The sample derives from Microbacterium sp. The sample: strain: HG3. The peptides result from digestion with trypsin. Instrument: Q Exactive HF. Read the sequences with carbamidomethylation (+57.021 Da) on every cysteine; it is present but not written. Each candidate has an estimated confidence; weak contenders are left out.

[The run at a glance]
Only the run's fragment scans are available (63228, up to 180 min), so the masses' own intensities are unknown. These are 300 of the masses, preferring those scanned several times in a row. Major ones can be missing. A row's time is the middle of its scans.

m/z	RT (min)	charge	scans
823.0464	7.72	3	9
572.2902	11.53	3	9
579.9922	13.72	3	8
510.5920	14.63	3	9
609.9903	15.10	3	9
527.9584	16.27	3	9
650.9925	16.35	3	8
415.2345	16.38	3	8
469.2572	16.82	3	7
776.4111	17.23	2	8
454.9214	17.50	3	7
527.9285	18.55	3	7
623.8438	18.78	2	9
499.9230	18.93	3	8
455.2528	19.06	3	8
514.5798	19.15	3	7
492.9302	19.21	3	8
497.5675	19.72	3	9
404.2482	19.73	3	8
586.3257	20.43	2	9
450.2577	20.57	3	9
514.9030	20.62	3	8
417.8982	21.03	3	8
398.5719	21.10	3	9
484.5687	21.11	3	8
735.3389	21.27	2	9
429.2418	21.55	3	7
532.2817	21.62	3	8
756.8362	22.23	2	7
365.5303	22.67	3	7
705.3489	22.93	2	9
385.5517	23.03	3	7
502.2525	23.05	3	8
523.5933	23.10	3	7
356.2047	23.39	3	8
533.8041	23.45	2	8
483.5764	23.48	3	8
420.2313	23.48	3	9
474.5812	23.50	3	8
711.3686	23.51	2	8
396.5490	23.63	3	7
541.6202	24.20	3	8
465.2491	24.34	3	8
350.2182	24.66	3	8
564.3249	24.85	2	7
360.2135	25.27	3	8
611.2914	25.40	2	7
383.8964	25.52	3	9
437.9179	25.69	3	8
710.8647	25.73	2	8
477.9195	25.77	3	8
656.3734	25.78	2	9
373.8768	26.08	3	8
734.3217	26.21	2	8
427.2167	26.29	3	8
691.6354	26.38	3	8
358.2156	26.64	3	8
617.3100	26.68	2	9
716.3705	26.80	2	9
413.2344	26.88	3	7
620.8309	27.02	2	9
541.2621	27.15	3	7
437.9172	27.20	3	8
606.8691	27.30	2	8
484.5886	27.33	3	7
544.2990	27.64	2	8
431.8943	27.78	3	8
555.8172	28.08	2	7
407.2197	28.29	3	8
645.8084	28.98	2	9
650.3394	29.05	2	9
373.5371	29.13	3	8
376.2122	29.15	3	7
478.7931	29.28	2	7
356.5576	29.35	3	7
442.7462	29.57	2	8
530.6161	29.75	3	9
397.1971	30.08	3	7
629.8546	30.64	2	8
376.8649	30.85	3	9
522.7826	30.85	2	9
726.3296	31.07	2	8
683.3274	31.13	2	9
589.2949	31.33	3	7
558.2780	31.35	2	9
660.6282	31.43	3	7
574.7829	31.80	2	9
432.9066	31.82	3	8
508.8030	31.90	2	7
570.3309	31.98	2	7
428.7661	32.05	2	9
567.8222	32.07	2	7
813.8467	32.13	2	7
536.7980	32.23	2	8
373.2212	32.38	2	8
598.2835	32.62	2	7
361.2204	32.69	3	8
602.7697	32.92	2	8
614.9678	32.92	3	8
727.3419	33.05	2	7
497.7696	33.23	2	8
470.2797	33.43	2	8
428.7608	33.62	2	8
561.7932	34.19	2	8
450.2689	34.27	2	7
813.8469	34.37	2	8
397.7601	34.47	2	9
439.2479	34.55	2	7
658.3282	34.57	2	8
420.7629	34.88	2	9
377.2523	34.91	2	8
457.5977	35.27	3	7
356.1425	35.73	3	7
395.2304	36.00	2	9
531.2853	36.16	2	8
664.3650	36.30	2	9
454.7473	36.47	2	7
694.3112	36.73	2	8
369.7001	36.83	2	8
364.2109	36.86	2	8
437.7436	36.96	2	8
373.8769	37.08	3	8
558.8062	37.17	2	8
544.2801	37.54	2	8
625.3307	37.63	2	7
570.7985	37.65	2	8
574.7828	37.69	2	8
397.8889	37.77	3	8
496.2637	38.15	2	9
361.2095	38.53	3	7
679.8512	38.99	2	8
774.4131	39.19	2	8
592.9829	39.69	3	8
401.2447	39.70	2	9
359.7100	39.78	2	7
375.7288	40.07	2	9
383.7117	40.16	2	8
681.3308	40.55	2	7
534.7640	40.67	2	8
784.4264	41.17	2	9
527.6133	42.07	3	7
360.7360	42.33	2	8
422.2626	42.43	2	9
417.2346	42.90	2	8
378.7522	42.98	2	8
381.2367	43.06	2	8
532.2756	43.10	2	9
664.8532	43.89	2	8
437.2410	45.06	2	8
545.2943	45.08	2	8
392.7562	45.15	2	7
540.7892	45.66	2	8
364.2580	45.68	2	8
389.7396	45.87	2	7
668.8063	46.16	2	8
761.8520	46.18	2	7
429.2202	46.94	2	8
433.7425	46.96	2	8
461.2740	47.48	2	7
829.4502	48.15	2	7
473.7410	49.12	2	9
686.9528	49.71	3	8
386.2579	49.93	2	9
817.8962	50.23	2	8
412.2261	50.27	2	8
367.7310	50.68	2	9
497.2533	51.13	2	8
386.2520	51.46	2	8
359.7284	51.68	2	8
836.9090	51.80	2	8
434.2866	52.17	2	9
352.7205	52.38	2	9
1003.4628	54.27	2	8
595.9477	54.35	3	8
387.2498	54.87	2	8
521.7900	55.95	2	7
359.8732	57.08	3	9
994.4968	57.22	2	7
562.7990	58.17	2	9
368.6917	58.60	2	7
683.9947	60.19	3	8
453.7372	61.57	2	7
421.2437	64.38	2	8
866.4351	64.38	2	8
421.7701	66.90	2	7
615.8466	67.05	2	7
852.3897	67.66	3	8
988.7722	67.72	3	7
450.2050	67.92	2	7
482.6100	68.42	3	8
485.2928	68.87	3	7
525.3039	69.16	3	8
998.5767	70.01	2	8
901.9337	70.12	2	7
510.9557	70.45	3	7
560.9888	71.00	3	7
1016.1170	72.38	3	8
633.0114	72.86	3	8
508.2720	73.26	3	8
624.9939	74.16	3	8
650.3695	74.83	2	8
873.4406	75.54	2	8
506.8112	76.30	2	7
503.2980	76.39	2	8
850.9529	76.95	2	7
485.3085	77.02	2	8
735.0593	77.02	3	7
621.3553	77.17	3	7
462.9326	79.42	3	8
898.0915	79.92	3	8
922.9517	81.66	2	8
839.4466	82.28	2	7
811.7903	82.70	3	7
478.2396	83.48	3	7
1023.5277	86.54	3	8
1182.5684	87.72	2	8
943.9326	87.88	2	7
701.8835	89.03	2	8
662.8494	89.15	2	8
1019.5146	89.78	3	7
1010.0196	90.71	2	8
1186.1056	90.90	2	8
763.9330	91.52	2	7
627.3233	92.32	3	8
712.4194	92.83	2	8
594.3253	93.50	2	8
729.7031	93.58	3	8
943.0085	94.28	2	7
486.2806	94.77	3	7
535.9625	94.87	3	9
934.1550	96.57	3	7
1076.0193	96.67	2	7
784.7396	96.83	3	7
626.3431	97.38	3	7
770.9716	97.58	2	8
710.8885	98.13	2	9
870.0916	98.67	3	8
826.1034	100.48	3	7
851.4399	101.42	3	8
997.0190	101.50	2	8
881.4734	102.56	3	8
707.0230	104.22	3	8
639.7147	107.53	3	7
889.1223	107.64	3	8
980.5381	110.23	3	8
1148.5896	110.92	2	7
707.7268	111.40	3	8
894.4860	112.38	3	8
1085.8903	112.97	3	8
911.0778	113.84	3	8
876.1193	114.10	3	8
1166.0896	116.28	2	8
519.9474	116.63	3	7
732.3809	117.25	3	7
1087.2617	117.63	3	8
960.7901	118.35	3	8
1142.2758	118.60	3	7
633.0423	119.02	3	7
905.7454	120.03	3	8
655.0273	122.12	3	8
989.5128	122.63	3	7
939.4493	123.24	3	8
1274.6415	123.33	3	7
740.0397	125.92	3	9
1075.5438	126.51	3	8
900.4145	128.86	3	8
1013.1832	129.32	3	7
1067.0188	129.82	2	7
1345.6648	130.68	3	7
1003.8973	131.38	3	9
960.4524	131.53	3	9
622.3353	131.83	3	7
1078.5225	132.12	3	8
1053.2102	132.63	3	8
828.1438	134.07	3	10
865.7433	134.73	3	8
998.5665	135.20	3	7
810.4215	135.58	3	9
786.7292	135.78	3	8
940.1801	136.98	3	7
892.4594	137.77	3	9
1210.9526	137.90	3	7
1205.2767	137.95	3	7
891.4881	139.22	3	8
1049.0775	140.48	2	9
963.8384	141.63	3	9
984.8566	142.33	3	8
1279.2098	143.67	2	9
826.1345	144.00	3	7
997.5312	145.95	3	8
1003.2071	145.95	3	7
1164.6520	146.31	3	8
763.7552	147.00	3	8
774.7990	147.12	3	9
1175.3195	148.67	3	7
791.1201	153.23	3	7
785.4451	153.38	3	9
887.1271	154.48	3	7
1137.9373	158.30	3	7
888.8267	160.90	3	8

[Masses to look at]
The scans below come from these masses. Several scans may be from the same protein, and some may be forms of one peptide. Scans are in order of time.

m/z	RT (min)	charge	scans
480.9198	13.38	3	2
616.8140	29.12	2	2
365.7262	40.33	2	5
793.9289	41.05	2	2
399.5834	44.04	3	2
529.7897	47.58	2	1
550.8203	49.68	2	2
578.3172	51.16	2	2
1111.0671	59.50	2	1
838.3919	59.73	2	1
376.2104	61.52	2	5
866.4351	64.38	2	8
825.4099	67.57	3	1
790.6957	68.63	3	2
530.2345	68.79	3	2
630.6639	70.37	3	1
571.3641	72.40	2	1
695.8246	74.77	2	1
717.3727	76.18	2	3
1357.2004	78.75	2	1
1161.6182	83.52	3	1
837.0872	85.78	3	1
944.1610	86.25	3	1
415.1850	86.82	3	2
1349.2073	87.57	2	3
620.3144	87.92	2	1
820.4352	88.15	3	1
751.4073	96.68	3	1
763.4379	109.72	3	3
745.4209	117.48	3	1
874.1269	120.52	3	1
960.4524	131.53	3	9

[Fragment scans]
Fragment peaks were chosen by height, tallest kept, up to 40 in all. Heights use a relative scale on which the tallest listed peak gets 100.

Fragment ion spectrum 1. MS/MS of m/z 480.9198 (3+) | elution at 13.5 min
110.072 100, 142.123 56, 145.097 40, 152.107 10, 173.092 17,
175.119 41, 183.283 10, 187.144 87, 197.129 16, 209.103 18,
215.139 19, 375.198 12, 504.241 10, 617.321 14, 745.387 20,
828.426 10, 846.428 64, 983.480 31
Shortlist: {"ITATAHTQIEAER": "very high, 99%"}
Protein: F0F1 ATP synthase subunit B (NMQ05_10740, A0ACD4B1V9, Microbacterium maritypicum)
What each peak is: 110.072 is imm H; 145.097 is internal-TA-CO; 173.092 is internal-TA; 175.119 is y1; 187.144 is a2; 197.129 is b2-H2O; 209.103 is internal-AH; 215.139 is b2; 375.198 is y3; 504.241 is y4; 617.321 is y5; 745.387 is y6; 828.426 is y7-H2O; 846.428 is y7; 983.480 is y8

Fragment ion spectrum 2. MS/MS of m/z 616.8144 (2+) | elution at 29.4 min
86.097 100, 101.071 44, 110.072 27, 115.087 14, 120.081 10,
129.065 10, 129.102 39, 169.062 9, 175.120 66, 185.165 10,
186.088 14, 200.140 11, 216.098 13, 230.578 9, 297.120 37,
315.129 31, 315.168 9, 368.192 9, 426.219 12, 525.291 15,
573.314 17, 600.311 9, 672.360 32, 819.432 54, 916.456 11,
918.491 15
Shortlist: {"EGQVFFVHNR": "very high, 99%"}
What each peak is: 101.071 is imm Q; 110.072 is imm H; 120.081 is imm F; 169.062 is b2-H2O; 175.120 is y1; 186.088 is internal-GQ; 297.120 is b3-H2O; 315.129 is b3; 426.219 is y3; 525.291 is y4; 672.360 is y5; 819.432 is y6; 918.491 is y7

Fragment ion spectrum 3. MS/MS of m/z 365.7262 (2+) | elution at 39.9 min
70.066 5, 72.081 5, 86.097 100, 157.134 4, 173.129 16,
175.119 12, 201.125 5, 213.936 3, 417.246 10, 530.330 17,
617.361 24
Shortlist: {"LSAALAGK": "low, 60%"}
Protein: DNA-(apurinic or apyrimidinic site) lyase (nei_2, A0A4Y3QN39, Microbacterium testaceum), if the peptide is right
What each peak is: 86.097 is imm L/I; 173.129 is a2; 201.125 is b2; 530.330 is y6; 617.361 is y7

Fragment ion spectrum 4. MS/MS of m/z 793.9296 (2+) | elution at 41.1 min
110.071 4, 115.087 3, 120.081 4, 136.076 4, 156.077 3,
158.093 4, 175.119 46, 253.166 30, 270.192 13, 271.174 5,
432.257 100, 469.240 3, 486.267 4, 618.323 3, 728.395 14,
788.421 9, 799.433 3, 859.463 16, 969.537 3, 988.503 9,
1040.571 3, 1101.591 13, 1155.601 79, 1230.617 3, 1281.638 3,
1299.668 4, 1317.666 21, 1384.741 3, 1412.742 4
Shortlist: {"LRSEIEAGIADGSIR": "very high, 99%"}
Protein: Low specificity L-threonine aldolase (F6W70_02630, A0AAD3ZZA6, Microbacterium maritypicum)
What each peak is: 158.093 is y1-NH3; 175.119 is y1; 253.166 is b2-NH3; 270.192 is b2; 271.174 is y2-NH3; 432.257 is y4; 469.240 is b4-NH3; 486.267 is b4; 618.323 is y6; 728.395 is b6; 788.421 is y8; 799.433 is b7; 859.463 is y9; 969.537 is b9; 988.503 is y10; 1040.571 is b10; 1101.591 is y11; 1155.601 is b11; 1281.638 is b13-H2O; 1317.666 is y13; 1384.741 is a14; 1412.742 is b14

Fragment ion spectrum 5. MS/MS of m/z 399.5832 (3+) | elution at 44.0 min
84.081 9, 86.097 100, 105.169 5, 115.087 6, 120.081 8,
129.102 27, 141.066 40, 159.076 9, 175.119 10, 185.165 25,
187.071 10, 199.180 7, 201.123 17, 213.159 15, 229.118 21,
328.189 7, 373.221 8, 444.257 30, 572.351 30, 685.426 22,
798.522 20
Shortlist: {"ADLVLLKAPTR": "very high, 99%"}
What each peak is: 84.081 is imm K-NH3; 86.097 is imm L/I; 159.076 is a2; 175.119 is y1; 185.165 is internal-LV-CO; 187.071 is b2; 201.123 is internal-DL-CO; 213.159 is internal-LV; 229.118 is internal-DL; 328.189 is internal-DLV; 373.221 is y3; 444.257 is y4; 572.351 is y5; 685.426 is y6; 798.522 is y7

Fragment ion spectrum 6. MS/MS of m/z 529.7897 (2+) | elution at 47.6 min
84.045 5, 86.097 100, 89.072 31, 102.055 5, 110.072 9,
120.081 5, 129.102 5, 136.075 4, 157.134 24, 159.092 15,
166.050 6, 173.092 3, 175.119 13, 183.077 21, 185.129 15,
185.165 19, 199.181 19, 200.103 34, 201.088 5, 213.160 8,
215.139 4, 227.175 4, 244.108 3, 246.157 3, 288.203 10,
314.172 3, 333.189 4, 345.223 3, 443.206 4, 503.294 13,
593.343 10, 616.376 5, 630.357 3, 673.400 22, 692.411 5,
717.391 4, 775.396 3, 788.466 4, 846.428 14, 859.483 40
Shortlist: {"AQWGISAVAR": "very high, 99%"}
Protein: Uncharacterized protein (NMQ05_09395, A0ACD4B1E2, Microbacterium maritypicum)
What each peak is: 84.045 is imm Q-NH3; 86.097 is imm L/I; 159.092 is imm W; 175.119 is y1; 183.077 is b2-NH3; 200.103 is b2; 244.108 is internal-WG; 246.157 is y2; 345.223 is y3; 443.206 is b4; 503.294 is y5; 616.376 is y6; 673.400 is y7; 859.483 is y8

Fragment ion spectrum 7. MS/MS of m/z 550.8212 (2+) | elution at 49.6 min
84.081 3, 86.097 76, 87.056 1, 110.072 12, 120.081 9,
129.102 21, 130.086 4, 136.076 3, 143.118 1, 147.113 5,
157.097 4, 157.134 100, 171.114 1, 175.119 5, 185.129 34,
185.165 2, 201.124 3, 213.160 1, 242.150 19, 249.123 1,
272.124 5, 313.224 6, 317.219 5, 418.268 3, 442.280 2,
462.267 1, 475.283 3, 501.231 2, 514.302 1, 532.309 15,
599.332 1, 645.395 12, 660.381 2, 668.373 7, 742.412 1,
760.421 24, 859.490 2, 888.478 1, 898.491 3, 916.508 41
Shortlist: {"AIGVDIGGTGIK": "very high, 99%"}
Protein: ROK family protein (F6W70_09005, A0AAD3X4Z5, Microbacterium maritypicum)
What each peak is: 84.081 is imm K-NH3; 86.097 is imm L/I; 129.102 is y1-H2O; 130.086 is y1-NH3; 143.118 is internal-IG-CO; 147.113 is y1; 157.097 is internal-GV; 157.134 is a2; 171.114 is internal-IG; 185.129 is b2; 242.150 is b3; 272.124 is internal-GVD; 317.219 is y3; 418.268 is y4; 475.283 is y5; 514.302 is y6-H2O; 532.309 is y6; 645.395 is y7; 742.412 is y8-H2O; 760.421 is y8; 859.490 is y9; 916.508 is y10

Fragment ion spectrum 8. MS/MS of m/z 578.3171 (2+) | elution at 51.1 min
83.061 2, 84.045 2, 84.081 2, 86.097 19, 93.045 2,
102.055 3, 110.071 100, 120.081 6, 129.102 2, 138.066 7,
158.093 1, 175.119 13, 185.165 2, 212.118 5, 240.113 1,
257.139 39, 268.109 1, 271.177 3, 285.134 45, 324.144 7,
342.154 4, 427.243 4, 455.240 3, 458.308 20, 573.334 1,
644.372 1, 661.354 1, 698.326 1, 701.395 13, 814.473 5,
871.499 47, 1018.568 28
Shortlist: {"HFGIGADGILR": "very high, 98%"}
Protein: Diaminopimelate epimerase (dapF, A0ACD4B236, Microbacterium maritypicum)
What each peak is: 86.097 is imm L/I; 110.071 is imm H; 120.081 is imm F; 158.093 is y1-NH3; 175.119 is y1; 257.139 is a2; 271.177 is y2-NH3; 285.134 is b2; 324.144 is b3-H2O; 342.154 is b3; 427.243 is y9-H2O++; 455.240 is b4; 458.308 is y4; 573.334 is y5; 644.372 is y6; 698.326 is b7; 701.395 is y7; 814.473 is y8; 871.499 is y9; 1018.568 is y10

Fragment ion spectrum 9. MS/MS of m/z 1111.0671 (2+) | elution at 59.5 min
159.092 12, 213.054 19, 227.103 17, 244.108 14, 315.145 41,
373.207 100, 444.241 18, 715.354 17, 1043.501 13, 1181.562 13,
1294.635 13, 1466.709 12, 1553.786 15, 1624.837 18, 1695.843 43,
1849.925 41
Shortlist: {"WGAVIAASTAHINVDEAAAPEK": "high, 90%"}
Protein: Low specificity L-threonine aldolase (F6W70_02630, A0AAD3ZZA6, Microbacterium maritypicum)
What each peak is: 159.092 is imm W; 227.103 is internal-PE; 244.108 is b2; 315.145 is b3; 373.207 is y3; 444.241 is y4; 715.354 is y7; 1043.501 is y10

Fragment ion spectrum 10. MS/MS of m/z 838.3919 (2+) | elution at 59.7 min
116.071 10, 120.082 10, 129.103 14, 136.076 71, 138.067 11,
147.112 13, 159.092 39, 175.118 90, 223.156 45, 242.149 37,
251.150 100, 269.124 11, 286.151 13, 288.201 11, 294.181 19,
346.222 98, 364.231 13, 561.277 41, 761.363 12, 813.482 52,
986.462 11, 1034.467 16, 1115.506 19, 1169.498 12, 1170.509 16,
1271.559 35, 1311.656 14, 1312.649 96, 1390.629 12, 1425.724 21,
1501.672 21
Shortlist: {"ERENLSWAEWAER": "very high, 99%"}
Protein: ROK family protein (F6W70_09005, A0AAD3X4Z5, Microbacterium maritypicum)
What each peak is: 159.092 is imm W; 175.118 is y1; 269.124 is b2-NH3; 286.151 is b2; 561.277 is y4; 761.363 is y6; 986.462 is b8; 1034.467 is y8; 1115.506 is b9; 1390.629 is y11; 1501.672 is b12

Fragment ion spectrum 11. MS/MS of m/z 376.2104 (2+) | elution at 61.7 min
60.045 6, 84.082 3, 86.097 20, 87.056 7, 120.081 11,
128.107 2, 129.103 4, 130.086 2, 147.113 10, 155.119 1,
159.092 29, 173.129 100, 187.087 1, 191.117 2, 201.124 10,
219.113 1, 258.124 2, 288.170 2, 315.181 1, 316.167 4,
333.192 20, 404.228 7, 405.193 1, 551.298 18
Shortlist: {"LSFAASR": "low, 40%", "ISFAASR": "low, 40%"}
These differ only by I and L, which have the same mass.
Protein: Lipoprotein (MTE01_31230, A0A4Y3QRY9, Microbacterium testaceum), if the peptide is right
What each peak is (first sequence): 60.045 is imm S; 86.097 is imm L/I; 120.081 is imm F; 173.129 is a2; 191.117 is internal-FA-CO; 201.124 is b2; 219.113 is internal-FA; 315.181 is y3-H2O; 316.167 is y3-NH3; 333.192 is y3; 404.228 is y4; 551.298 is y5

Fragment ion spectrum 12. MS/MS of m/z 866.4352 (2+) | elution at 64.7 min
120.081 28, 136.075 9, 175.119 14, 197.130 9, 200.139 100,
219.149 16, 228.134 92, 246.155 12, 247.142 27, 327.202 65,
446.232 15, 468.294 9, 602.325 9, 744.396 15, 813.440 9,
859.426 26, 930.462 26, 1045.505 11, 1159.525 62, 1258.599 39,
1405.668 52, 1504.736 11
Shortlist: {"NIVFVNDADAAGVAEAR": "very high, 99%"}
Protein: ROK family protein (F6W70_09005, A0AAD3X4Z5, Microbacterium maritypicum)
What each peak is: 120.081 is imm F; 175.119 is y1; 200.139 is a2; 219.149 is internal-VF-CO; 228.134 is b2; 246.155 is y2; 247.142 is internal-VF; 327.202 is b3; 446.232 is y4; 602.325 is y6; 744.396 is y8; 859.426 is y9; 930.462 is y10; 1159.525 is y12; 1258.599 is y13; 1405.668 is y14; 1504.736 is y15

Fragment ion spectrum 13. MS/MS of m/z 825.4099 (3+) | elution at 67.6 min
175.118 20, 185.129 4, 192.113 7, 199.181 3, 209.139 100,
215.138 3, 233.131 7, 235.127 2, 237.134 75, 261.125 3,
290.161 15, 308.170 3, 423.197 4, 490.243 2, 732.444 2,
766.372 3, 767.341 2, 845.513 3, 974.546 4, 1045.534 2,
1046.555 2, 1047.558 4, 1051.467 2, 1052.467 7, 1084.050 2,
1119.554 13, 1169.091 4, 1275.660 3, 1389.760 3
Shortlist: {"HVADFAETSAAERDELAPLYLR": "high, 90%"}
What each peak is: 175.118 is y1; 185.129 is internal-LA; 209.139 is a2; 237.134 is b2; 290.161 is b3-H2O; 308.170 is b3; 423.197 is b4; 732.444 is y6; 845.513 is y7; 1084.050 is y19++; 1119.554 is y20++; 1169.091 is y21++

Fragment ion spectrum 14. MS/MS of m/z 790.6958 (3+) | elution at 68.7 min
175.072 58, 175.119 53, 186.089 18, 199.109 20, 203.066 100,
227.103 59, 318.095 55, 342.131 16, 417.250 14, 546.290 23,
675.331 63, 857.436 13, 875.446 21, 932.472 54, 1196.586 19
Shortlist: {"SDDPEYPRVDTYGSLEELER": "high, 90%"}
What each peak is: 175.072 is a2; 175.119 is y1; 199.109 is internal-PE-CO; 203.066 is b2; 227.103 is internal-PE; 318.095 is b3; 342.131 is internal-DPE; 417.250 is y3; 546.290 is y4; 675.331 is y5; 857.436 is y7-H2O; 875.446 is y7; 932.472 is y8; 1196.586 is y10

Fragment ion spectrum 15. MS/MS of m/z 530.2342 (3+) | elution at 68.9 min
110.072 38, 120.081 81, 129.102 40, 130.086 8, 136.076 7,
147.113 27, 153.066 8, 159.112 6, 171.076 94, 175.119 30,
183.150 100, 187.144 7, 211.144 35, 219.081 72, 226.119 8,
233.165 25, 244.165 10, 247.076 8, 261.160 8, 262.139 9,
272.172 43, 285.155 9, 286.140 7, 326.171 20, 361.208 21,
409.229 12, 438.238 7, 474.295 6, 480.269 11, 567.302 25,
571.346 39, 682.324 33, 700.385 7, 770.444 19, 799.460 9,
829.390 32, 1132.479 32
Shortlist: {"DMPLDGMFDSAHPR": "very high, 99%"}
Protein: DNA polymerase III subunit alpha (dnaE, A0AAJ5VDJ0, Microbacterium maritypicum)
What each peak is: 110.072 is imm H; 120.081 is imm F; 175.119 is y1; 183.150 is internal-PL-CO; 211.144 is internal-PL; 219.081 is a2; 247.076 is b2; 272.172 is y2; 286.140 is internal-LDG; 326.171 is internal-PLD; 409.229 is y3; 480.269 is y4; 567.302 is y5; 682.324 is y6; 829.390 is y7; 1132.479 is y10

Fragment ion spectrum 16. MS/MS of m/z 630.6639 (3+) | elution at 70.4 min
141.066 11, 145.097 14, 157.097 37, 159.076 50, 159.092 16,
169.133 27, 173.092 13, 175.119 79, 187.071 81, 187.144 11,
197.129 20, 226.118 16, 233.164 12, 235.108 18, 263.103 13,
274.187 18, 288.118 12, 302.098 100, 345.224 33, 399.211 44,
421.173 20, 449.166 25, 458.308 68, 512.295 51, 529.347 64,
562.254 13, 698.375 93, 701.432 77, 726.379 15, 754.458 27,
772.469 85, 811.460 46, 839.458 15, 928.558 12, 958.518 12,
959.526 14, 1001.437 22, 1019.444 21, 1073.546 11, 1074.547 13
Shortlist: {"GVGETLSCGTGVAATALAVR": "very high, 99%"}
Protein: Diaminopimelate epimerase (dapF, A0ACD4B236, Microbacterium maritypicum)
What each peak is: 141.066 is internal-GT-H2O; 145.097 is internal-AT-CO; 157.097 is b2; 159.076 is internal-GT; 173.092 is internal-AT; 175.119 is y1; 274.187 is y2; 288.118 is internal-GET; 345.224 is y3; 458.308 is y4; 529.347 is y5; 701.432 is y7; 754.458 is y8-H2O; 772.469 is y8; 928.558 is y10; 1001.437 is b11-H2O; 1019.444 is b11
Apparently also in the isolation window: DADFLWISHR (2+, m/z 630.31): 187.071 is b2; 302.098 is b3; 399.211 is y3; 449.166 is b4; 512.295 is y4; 562.254 is b5; 698.375 is y5; 811.460 is y6; 1073.546 is y8

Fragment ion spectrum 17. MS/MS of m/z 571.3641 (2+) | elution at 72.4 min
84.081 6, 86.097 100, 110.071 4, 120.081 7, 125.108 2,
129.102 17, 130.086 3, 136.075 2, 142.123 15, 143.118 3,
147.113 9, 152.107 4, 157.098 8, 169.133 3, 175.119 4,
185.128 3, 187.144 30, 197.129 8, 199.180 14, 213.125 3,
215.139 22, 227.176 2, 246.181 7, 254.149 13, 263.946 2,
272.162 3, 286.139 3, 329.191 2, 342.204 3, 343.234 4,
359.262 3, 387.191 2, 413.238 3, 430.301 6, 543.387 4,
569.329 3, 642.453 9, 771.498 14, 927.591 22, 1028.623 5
Shortlist: {"LTGVEVIAIVK": "very high, 99%"}
What each peak is: 84.081 is imm K-NH3; 86.097 is imm L/I; 129.102 is y1-H2O; 130.086 is y1-NH3; 147.113 is y1; 157.098 is internal-GV; 185.128 is internal-IA; 187.144 is a2; 197.129 is b2-H2O; 215.139 is b2; 246.181 is y2; 254.149 is b3-H2O; 272.162 is b3; 286.139 is internal-GVE; 342.204 is internal-EVI; 359.262 is y3; 413.238 is internal-EVIA; 430.301 is y4; 543.387 is y5; 642.453 is y6; 771.498 is y7; 927.591 is y9; 1028.623 is y10

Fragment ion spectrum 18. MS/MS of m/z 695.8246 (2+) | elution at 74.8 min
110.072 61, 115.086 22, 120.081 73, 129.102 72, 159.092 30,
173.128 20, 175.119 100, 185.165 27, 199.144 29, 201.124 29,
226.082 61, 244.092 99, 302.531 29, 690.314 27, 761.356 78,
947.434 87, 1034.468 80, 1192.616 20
Relative to scan 10, this peptide measures about 285.13 Da lighter. Shared peaks include scan 10's y1, y6 and y8.
Shortlist: {"ENLSWAEWAER": "very high, 99%"}
Protein: ROK family protein (F6W70_09005, A0AAD3X4Z5, Microbacterium maritypicum)
What each peak is: 159.092 is imm W; 173.128 is internal-LS-CO; 175.119 is y1; 201.124 is internal-LS; 226.082 is b2-H2O; 244.092 is b2; 690.314 is y5; 761.356 is y6; 947.434 is y7; 1034.468 is y8

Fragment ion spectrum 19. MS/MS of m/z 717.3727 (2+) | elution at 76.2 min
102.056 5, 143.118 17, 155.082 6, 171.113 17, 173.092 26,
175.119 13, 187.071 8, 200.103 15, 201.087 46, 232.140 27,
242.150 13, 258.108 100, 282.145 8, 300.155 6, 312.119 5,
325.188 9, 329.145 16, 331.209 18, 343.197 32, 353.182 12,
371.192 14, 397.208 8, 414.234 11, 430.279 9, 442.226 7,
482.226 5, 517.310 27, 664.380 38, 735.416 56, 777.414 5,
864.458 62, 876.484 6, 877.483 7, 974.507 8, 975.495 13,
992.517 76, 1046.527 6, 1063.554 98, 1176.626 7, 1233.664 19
Shortlist: {"AEGLAQEAFSVVGR": "very high, 99%"}
What each peak is: 102.056 is imm E; 143.118 is internal-GL-CO; 171.113 is internal-GL; 173.092 is a2; 175.119 is y1; 187.071 is internal-EG; 200.103 is internal-AQ; 201.087 is b2; 232.140 is y2; 242.150 is internal-GLA; 258.108 is b3; 282.145 is internal-EGL-H2O; 300.155 is internal-EGL; 329.145 is internal-AQE; 331.209 is y3; 343.197 is a4; 353.182 is b4-H2O; 371.192 is b4; 414.234 is a5; 430.279 is y4; 442.226 is b5; 517.310 is y5; 664.380 is y6; 735.416 is y7; 864.458 is y8; 974.507 is y9-H2O; 975.495 is y9-NH3; 992.517 is y9; 1046.527 is y10-NH3; 1063.554 is y10; 1233.664 is y12

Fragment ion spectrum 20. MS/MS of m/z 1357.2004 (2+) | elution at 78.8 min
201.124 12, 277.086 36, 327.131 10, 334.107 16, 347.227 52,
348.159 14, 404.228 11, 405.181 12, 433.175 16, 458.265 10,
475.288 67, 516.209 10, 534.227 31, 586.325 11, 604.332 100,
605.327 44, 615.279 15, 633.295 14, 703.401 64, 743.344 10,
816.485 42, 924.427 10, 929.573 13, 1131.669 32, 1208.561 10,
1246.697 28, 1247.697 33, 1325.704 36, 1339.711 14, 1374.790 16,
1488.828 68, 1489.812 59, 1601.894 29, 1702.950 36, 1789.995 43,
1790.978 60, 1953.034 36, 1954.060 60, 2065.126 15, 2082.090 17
Shortlist: {"SIM[Oxidation]EGVQYSTINKDTTLLVEQSIK": "very high, 99%"}
What each peak is: 201.124 is b2; 277.086 is internal-M[Oxidation]E; 334.107 is internal-M[Oxidation]EG; 347.227 is y3; 348.159 is b3; 433.175 is internal-M[Oxidation]EGV; 458.265 is y4-NH3; 475.288 is y4; 516.209 is b5-H2O; 534.227 is b5; 586.325 is y5-H2O; 604.332 is y5; 615.279 is b6-H2O; 633.295 is b6; 703.401 is y6; 743.344 is b7-H2O; 816.485 is y7; 924.427 is b8; 929.573 is y8; 1131.669 is y10; 1208.561 is b11-NH3; 1246.697 is y11; 1247.697 is y11 iso1; 1374.790 is y12; 1488.828 is y13; 1601.894 is y14; 1702.950 is y15; 1789.995 is y16; 1953.034 is y17

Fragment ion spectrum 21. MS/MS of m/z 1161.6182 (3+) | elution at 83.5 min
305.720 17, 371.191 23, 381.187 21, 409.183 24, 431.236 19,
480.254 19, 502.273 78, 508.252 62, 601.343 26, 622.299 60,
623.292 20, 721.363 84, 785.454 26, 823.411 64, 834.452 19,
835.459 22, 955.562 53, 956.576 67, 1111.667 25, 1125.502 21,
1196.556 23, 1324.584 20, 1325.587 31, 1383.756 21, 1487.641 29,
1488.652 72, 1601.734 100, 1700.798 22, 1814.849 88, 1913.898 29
Shortlist: {"IIDAAEASGDLKPGGTIVEATSGNTGVGLALVAQQR selected as M+3": "low, 60%"}
What each peak is: 371.191 is internal-IDAA; 431.236 is y3; 502.273 is y4; 601.343 is y5; 785.454 is y7; 955.562 is y9; 1111.667 is y11; 1383.756 is y14

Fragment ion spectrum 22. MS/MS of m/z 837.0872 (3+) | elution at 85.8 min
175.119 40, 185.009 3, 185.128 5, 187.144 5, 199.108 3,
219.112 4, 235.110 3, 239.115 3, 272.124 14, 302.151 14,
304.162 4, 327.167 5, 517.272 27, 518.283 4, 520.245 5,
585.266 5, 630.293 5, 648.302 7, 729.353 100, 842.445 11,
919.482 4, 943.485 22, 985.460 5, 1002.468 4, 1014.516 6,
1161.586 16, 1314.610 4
Shortlist: {"GVEFTQPTQSNGVFATLPDGVADR selected as M+3": "moderate, 75%", "GVEFTQPTQSN[Deamidated]GVFATLPDGVADR selected as M+2": "very low, 10%"}
The 1 Da shift has two readings: isotope or deamidation.
Protein: Low specificity L-threonine aldolase (F6W70_02630, A0AAD3ZZA6, Microbacterium maritypicum)
What each peak is (first sequence): 175.119 is y1; 199.108 is internal-PT; 219.112 is internal-FA; 272.124 is internal-DGV; 327.167 is internal-TQP; 517.272 is y5; 585.266 is internal-PTQSNG; 729.353 is y7; 842.445 is y8; 943.485 is y9; 1014.516 is y10; 1161.586 is y11

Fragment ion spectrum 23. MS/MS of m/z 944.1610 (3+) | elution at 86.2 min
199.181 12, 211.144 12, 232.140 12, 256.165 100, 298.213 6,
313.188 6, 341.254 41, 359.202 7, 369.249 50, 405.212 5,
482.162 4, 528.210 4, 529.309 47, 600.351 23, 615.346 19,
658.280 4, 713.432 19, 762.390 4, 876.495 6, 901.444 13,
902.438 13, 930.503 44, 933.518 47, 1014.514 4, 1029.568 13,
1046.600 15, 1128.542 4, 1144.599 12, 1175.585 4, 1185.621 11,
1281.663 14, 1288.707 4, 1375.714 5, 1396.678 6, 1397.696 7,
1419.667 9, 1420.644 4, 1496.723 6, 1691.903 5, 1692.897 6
Shortlist: {"IAAIIGTDESPAPVVDHDVPAFPLTER": "high, 90%"}
What each peak is: 211.144 is internal-PL; 256.165 is b3; 298.213 is internal-AII; 341.254 is a4; 369.249 is b4; 405.212 is y3; 615.346 is y5; 901.444 is b18++; 930.503 is y8; 1029.568 is y9; 1144.599 is y10; 1281.663 is y11; 1396.678 is y12; 1691.903 is y15; 1692.897 is y15 iso1

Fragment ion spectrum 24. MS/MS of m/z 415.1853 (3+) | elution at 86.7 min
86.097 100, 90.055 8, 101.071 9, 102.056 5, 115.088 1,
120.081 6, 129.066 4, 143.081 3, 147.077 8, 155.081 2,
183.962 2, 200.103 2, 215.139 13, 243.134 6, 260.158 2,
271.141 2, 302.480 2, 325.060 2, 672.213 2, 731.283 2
Shortlist: no reliable match

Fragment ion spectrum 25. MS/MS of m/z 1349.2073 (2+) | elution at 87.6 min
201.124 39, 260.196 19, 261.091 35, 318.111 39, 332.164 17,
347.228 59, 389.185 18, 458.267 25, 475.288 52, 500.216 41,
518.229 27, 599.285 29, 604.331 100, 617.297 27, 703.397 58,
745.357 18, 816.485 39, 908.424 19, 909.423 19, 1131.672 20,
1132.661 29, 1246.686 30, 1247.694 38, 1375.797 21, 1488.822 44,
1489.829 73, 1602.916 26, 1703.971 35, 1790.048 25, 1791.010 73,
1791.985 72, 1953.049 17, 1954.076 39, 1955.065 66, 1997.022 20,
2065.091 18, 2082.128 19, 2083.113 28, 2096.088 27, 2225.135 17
Against scan 20, this peptide measures about 15.99 Da lighter. The peaks in common include scan 20's y4, y5, y6, y7, y10, y11, y13 and y17. Moved by the same mass: that scan's b3 to 332.164, b5 to 518.229, b6 to 617.297, b8 to 908.424.
Shortlist: {"SIMEGVQYSTINKDTTLLVEQSIK": "very high, 98%"}
What each peak is: 201.124 is b2; 260.196 is y2; 261.091 is internal-ME; 318.111 is internal-MEG; 332.164 is b3; 347.228 is y3; 458.267 is y4-NH3; 475.288 is y4; 500.216 is b5-H2O; 518.229 is b5; 599.285 is b6-H2O; 604.331 is y5; 617.297 is b6; 703.397 is y6; 745.357 is b7; 816.485 is y7; 908.424 is b8; 909.423 is b8 iso1; 1131.672 is y10; 1246.686 is y11; 1247.694 is y11 iso1; 1488.822 is y13; 1489.829 is y13 iso1; 1953.049 is y17

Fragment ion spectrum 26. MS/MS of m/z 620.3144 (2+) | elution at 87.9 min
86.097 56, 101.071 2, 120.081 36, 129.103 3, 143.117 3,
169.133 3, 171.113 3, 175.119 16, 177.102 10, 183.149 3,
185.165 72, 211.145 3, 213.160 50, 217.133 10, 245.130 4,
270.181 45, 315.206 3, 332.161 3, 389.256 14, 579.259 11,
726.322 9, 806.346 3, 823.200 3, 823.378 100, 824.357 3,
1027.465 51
Shortlist: {"VLGFPFSMGER": "very high, 99%"}
Protein: DNA polymerase III subunit alpha (dnaE, A0AAJ5VDJ0, Microbacterium maritypicum)
What each peak is: 86.097 is imm L/I; 120.081 is imm F; 143.117 is internal-LG-CO; 171.113 is internal-LG; 175.119 is y1; 185.165 is a2; 213.160 is b2; 217.133 is internal-FP-CO; 245.130 is internal-FP; 270.181 is b3; 332.161 is internal-PFS; 579.259 is y5; 726.322 is y6; 806.346 is y7-NH3; 823.378 is y7; 1027.465 is y9

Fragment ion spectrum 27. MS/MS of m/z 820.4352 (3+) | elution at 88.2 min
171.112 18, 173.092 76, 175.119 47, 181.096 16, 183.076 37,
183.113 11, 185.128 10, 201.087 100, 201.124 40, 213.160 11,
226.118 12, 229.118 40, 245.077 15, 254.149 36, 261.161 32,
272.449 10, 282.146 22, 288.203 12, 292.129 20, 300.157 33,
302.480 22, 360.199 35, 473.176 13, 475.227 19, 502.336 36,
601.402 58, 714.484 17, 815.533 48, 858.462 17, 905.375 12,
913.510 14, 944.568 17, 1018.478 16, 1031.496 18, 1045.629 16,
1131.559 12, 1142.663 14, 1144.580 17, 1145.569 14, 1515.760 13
Shortlist: {"EAVEDGELRTDTPTETIVTLLR selected as M+1": "very high, 99%"}
What each peak is: 171.112 is internal-AV; 173.092 is a2; 175.119 is y1; 183.076 is b2-H2O; 183.113 is internal-VT-H2O; 201.087 is b2; 201.124 is internal-VT; 213.160 is internal-IV; 229.118 is internal-VE; 245.077 is internal-ED; 282.146 is b3-H2O; 288.203 is y2; 300.157 is b3; 502.336 is y4; 601.402 is y5; 714.484 is y6; 815.533 is y7; 944.568 is y8; 1045.629 is y9; 1142.663 is y10

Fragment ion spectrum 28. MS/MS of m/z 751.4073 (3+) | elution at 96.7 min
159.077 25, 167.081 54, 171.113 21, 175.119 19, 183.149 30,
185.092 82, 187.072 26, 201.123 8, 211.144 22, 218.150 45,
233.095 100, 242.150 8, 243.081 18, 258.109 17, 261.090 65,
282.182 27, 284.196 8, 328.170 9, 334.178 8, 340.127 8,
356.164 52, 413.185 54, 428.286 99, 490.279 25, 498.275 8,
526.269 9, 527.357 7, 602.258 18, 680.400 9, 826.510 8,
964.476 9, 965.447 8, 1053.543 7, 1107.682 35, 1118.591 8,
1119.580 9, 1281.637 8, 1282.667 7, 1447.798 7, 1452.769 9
Shortlist: {"EMLGLYVSDHPLAGLEVPLAK": "high, 90%"}
Protein: DNA polymerase III subunit alpha (dnaE, A0AAJ5VDJ0, Microbacterium maritypicum)
What each peak is: 171.113 is internal-LG; 183.149 is internal-PL-CO; 201.123 is y2-NH3; 211.144 is internal-PL; 218.150 is y2; 233.095 is a2; 242.150 is internal-LAG; 243.081 is b2-H2O; 261.090 is b2; 282.182 is internal-PLA; 284.196 is internal-LGL; 334.178 is internal-GLY; 340.127 is internal-SDH; 356.164 is b3-H2O; 413.185 is b4-H2O; 428.286 is y4; 526.269 is b5-H2O; 527.357 is y5; 826.510 is y8; 1053.543 is b20++; 1107.682 is y11

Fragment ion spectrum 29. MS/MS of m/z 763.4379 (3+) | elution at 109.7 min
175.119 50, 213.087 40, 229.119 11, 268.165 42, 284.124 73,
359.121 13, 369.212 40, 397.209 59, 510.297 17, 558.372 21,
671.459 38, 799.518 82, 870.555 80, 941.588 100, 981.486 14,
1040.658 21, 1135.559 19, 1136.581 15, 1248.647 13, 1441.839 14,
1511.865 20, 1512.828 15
Shortlist: {"GPLPDAIIAGDDLVAAGAIAALKR": "high, 90%"}
What each peak is: 175.119 is y1; 213.087 is internal-PD; 229.119 is internal-DL; 268.165 is b3; 284.124 is internal-PDA; 359.121 is internal-AGDD; 397.209 is internal-LPDA; 558.372 is y5; 671.459 is y6; 799.518 is y8; 870.555 is y9; 941.588 is y10; 1040.658 is y11; 1135.559 is b12; 1248.647 is b13; 1511.865 is y16

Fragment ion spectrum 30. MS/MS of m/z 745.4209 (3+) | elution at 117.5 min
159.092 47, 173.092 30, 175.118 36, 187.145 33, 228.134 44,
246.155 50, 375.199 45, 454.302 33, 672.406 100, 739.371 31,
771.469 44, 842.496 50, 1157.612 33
Shortlist: {"VAGLLPQGELVDAEAVALLEAR": "high, 90%"}
Protein: Segregation and condensation protein A (PWF71_06100, A0AAJ5VDE3, Microbacterium maritypicum)
What each peak is: 175.118 is y1; 228.134 is b3; 246.155 is y2; 375.199 is y3; 454.302 is b5; 672.406 is y6; 771.469 is y7; 842.496 is y8; 1157.612 is y11

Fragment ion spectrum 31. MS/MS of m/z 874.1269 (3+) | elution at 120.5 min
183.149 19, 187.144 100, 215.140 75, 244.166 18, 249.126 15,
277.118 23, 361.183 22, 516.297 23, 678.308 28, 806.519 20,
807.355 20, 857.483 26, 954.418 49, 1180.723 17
Shortlist: {"QWGVHAAGVIMSSDPLLDIIPIMR selected as M+1": "very low, 35%", "Q[Deamidated]WGVHAAGVIMSSDPLLDIIPIMR": "very low, 25%"}
The 1 Da shift has two readings: isotope or deamidation.
Protein: DNA polymerase III subunit alpha (dnaE, A0AAJ5VDJ0, Microbacterium maritypicum), if the peptide is right
What each peak is (first sequence): 516.297 is y4; 857.483 is y7; 1180.723 is y10

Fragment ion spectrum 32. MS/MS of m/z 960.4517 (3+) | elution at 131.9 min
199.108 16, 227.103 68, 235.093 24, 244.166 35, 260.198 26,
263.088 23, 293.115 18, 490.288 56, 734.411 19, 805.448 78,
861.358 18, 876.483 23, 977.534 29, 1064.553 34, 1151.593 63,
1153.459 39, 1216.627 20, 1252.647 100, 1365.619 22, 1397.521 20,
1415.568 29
Shortlist: {"MMPEYGLDGEYELVTSSTAAMLTELK": "high, 90%"}
What each peak is: 199.108 is internal-PE-CO; 227.103 is internal-PE; 235.093 is a2; 260.198 is y2; 263.088 is b2; 293.115 is internal-EY; 490.288 is y4; 734.411 is y6; 805.448 is y7; 876.483 is y8; 977.534 is y9; 1151.593 is y11; 1252.647 is y12

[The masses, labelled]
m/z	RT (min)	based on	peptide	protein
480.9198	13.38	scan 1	ITATAHTQIEAER	F0F1 ATP synthase subunit B (A0ACD4B1V9)
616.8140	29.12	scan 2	EGQVFFVHNR	-
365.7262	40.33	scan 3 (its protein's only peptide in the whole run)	LSAALAGK (uncertain)	DNA-(apurinic or apyrimidinic site) lyase (A0A4Y3QN39), if the peptide is right (rests on one peptide)
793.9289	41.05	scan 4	LRSEIEAGIADGSIR	Low specificity L-threonine aldolase (A0AAD3ZZA6)
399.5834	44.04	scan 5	ADLVLLKAPTR	-
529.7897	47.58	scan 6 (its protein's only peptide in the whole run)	AQWGISAVAR	Uncharacterized protein (A0ACD4B1E2) (rests on one peptide)
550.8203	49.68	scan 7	AIGVDIGGTGIK	ROK family protein (A0AAD3X4Z5)
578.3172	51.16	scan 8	HFGIGADGILR	dapF
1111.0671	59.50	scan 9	WGAVIAASTAHINVDEAAAPEK	Low specificity L-threonine aldolase (A0AAD3ZZA6)
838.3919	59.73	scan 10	ERENLSWAEWAER	ROK family protein (A0AAD3X4Z5)
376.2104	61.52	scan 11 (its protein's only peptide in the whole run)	LSFAASR (only a guess)	Lipoprotein (A0A4Y3QRY9), if the peptide is right (rests on one peptide)
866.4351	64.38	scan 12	NIVFVNDADAAGVAEAR	ROK family protein (A0AAD3X4Z5)
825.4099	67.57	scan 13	HVADFAETSAAERDELAPLYLR	-
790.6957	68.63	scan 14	SDDPEYPRVDTYGSLEELER	-
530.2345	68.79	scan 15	DMPLDGMFDSAHPR	dnaE
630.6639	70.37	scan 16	GVGETLSCGTGVAATALAVR	dapF
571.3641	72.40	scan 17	LTGVEVIAIVK	-
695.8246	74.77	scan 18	ENLSWAEWAER	ROK family protein (A0AAD3X4Z5)
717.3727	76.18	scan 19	AEGLAQEAFSVVGR	-
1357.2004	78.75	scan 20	SIM[Oxidation]EGVQYSTINKDTTLLVEQSIK	-
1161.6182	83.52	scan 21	IIDAAEASGDLKPGGTIVEATSGNTGVGLALVAQQR selected as M+3 (uncertain)	-
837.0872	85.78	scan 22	GVEFTQPTQSNGVFATLPDGVADR selected as M+3 (uncertain)	Low specificity L-threonine aldolase (A0AAD3ZZA6)
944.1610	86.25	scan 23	IAAIIGTDESPAPVVDHDVPAFPLTER	-
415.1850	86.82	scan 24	unlabelled	-
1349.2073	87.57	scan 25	SIMEGVQYSTINKDTTLLVEQSIK	-
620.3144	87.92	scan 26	VLGFPFSMGER	dnaE
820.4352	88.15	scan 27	EAVEDGELRTDTPTETIVTLLR selected as M+1	-
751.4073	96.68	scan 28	EMLGLYVSDHPLAGLEVPLAK	dnaE
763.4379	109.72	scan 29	GPLPDAIIAGDDLVAAGAIAALKR	-
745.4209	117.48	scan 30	VAGLLPQGELVDAEAVALLEAR	Segregation and condensation protein A (A0AAJ5VDE3)
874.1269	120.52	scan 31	QWGVHAAGVIMSSDPLLDIIPIMR selected as M+1 (only a guess)	dnaE, if the peptide is right
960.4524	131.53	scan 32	MMPEYGLDGEYELVTSSTAAMLTELK	-

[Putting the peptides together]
- Scans 4, 9 and 22: 3 peptides of Low specificity L-threonine aldolase (F6W70_02630, A0AAD3ZZA6, Microbacterium maritypicum). These scans cover residues 83-104 and 274-312 of its 355 residues.
- Scans 7, 10, 12 and 18: 4 peptides of ROK family protein (F6W70_09005, A0AAD3X4Z5, Microbacterium maritypicum). These scans cover residues 4-15, 103-119 and 176-188 of its 248 residues.
- Scans 8 and 16: 2 peptides of Diaminopimelate epimerase (dapF, A0ACD4B236, Microbacterium maritypicum). These scans cover residues 38-48 and 221-240 of its 290 residues.
- Scans 15, 26 and 28: 3 peptides of DNA polymerase III subunit alpha (dnaE, A0AAJ5VDJ0, Microbacterium maritypicum). These scans cover residues 461-471, 484-497 and 973-993 of its 1172 residues. Scan 31 may belong here too.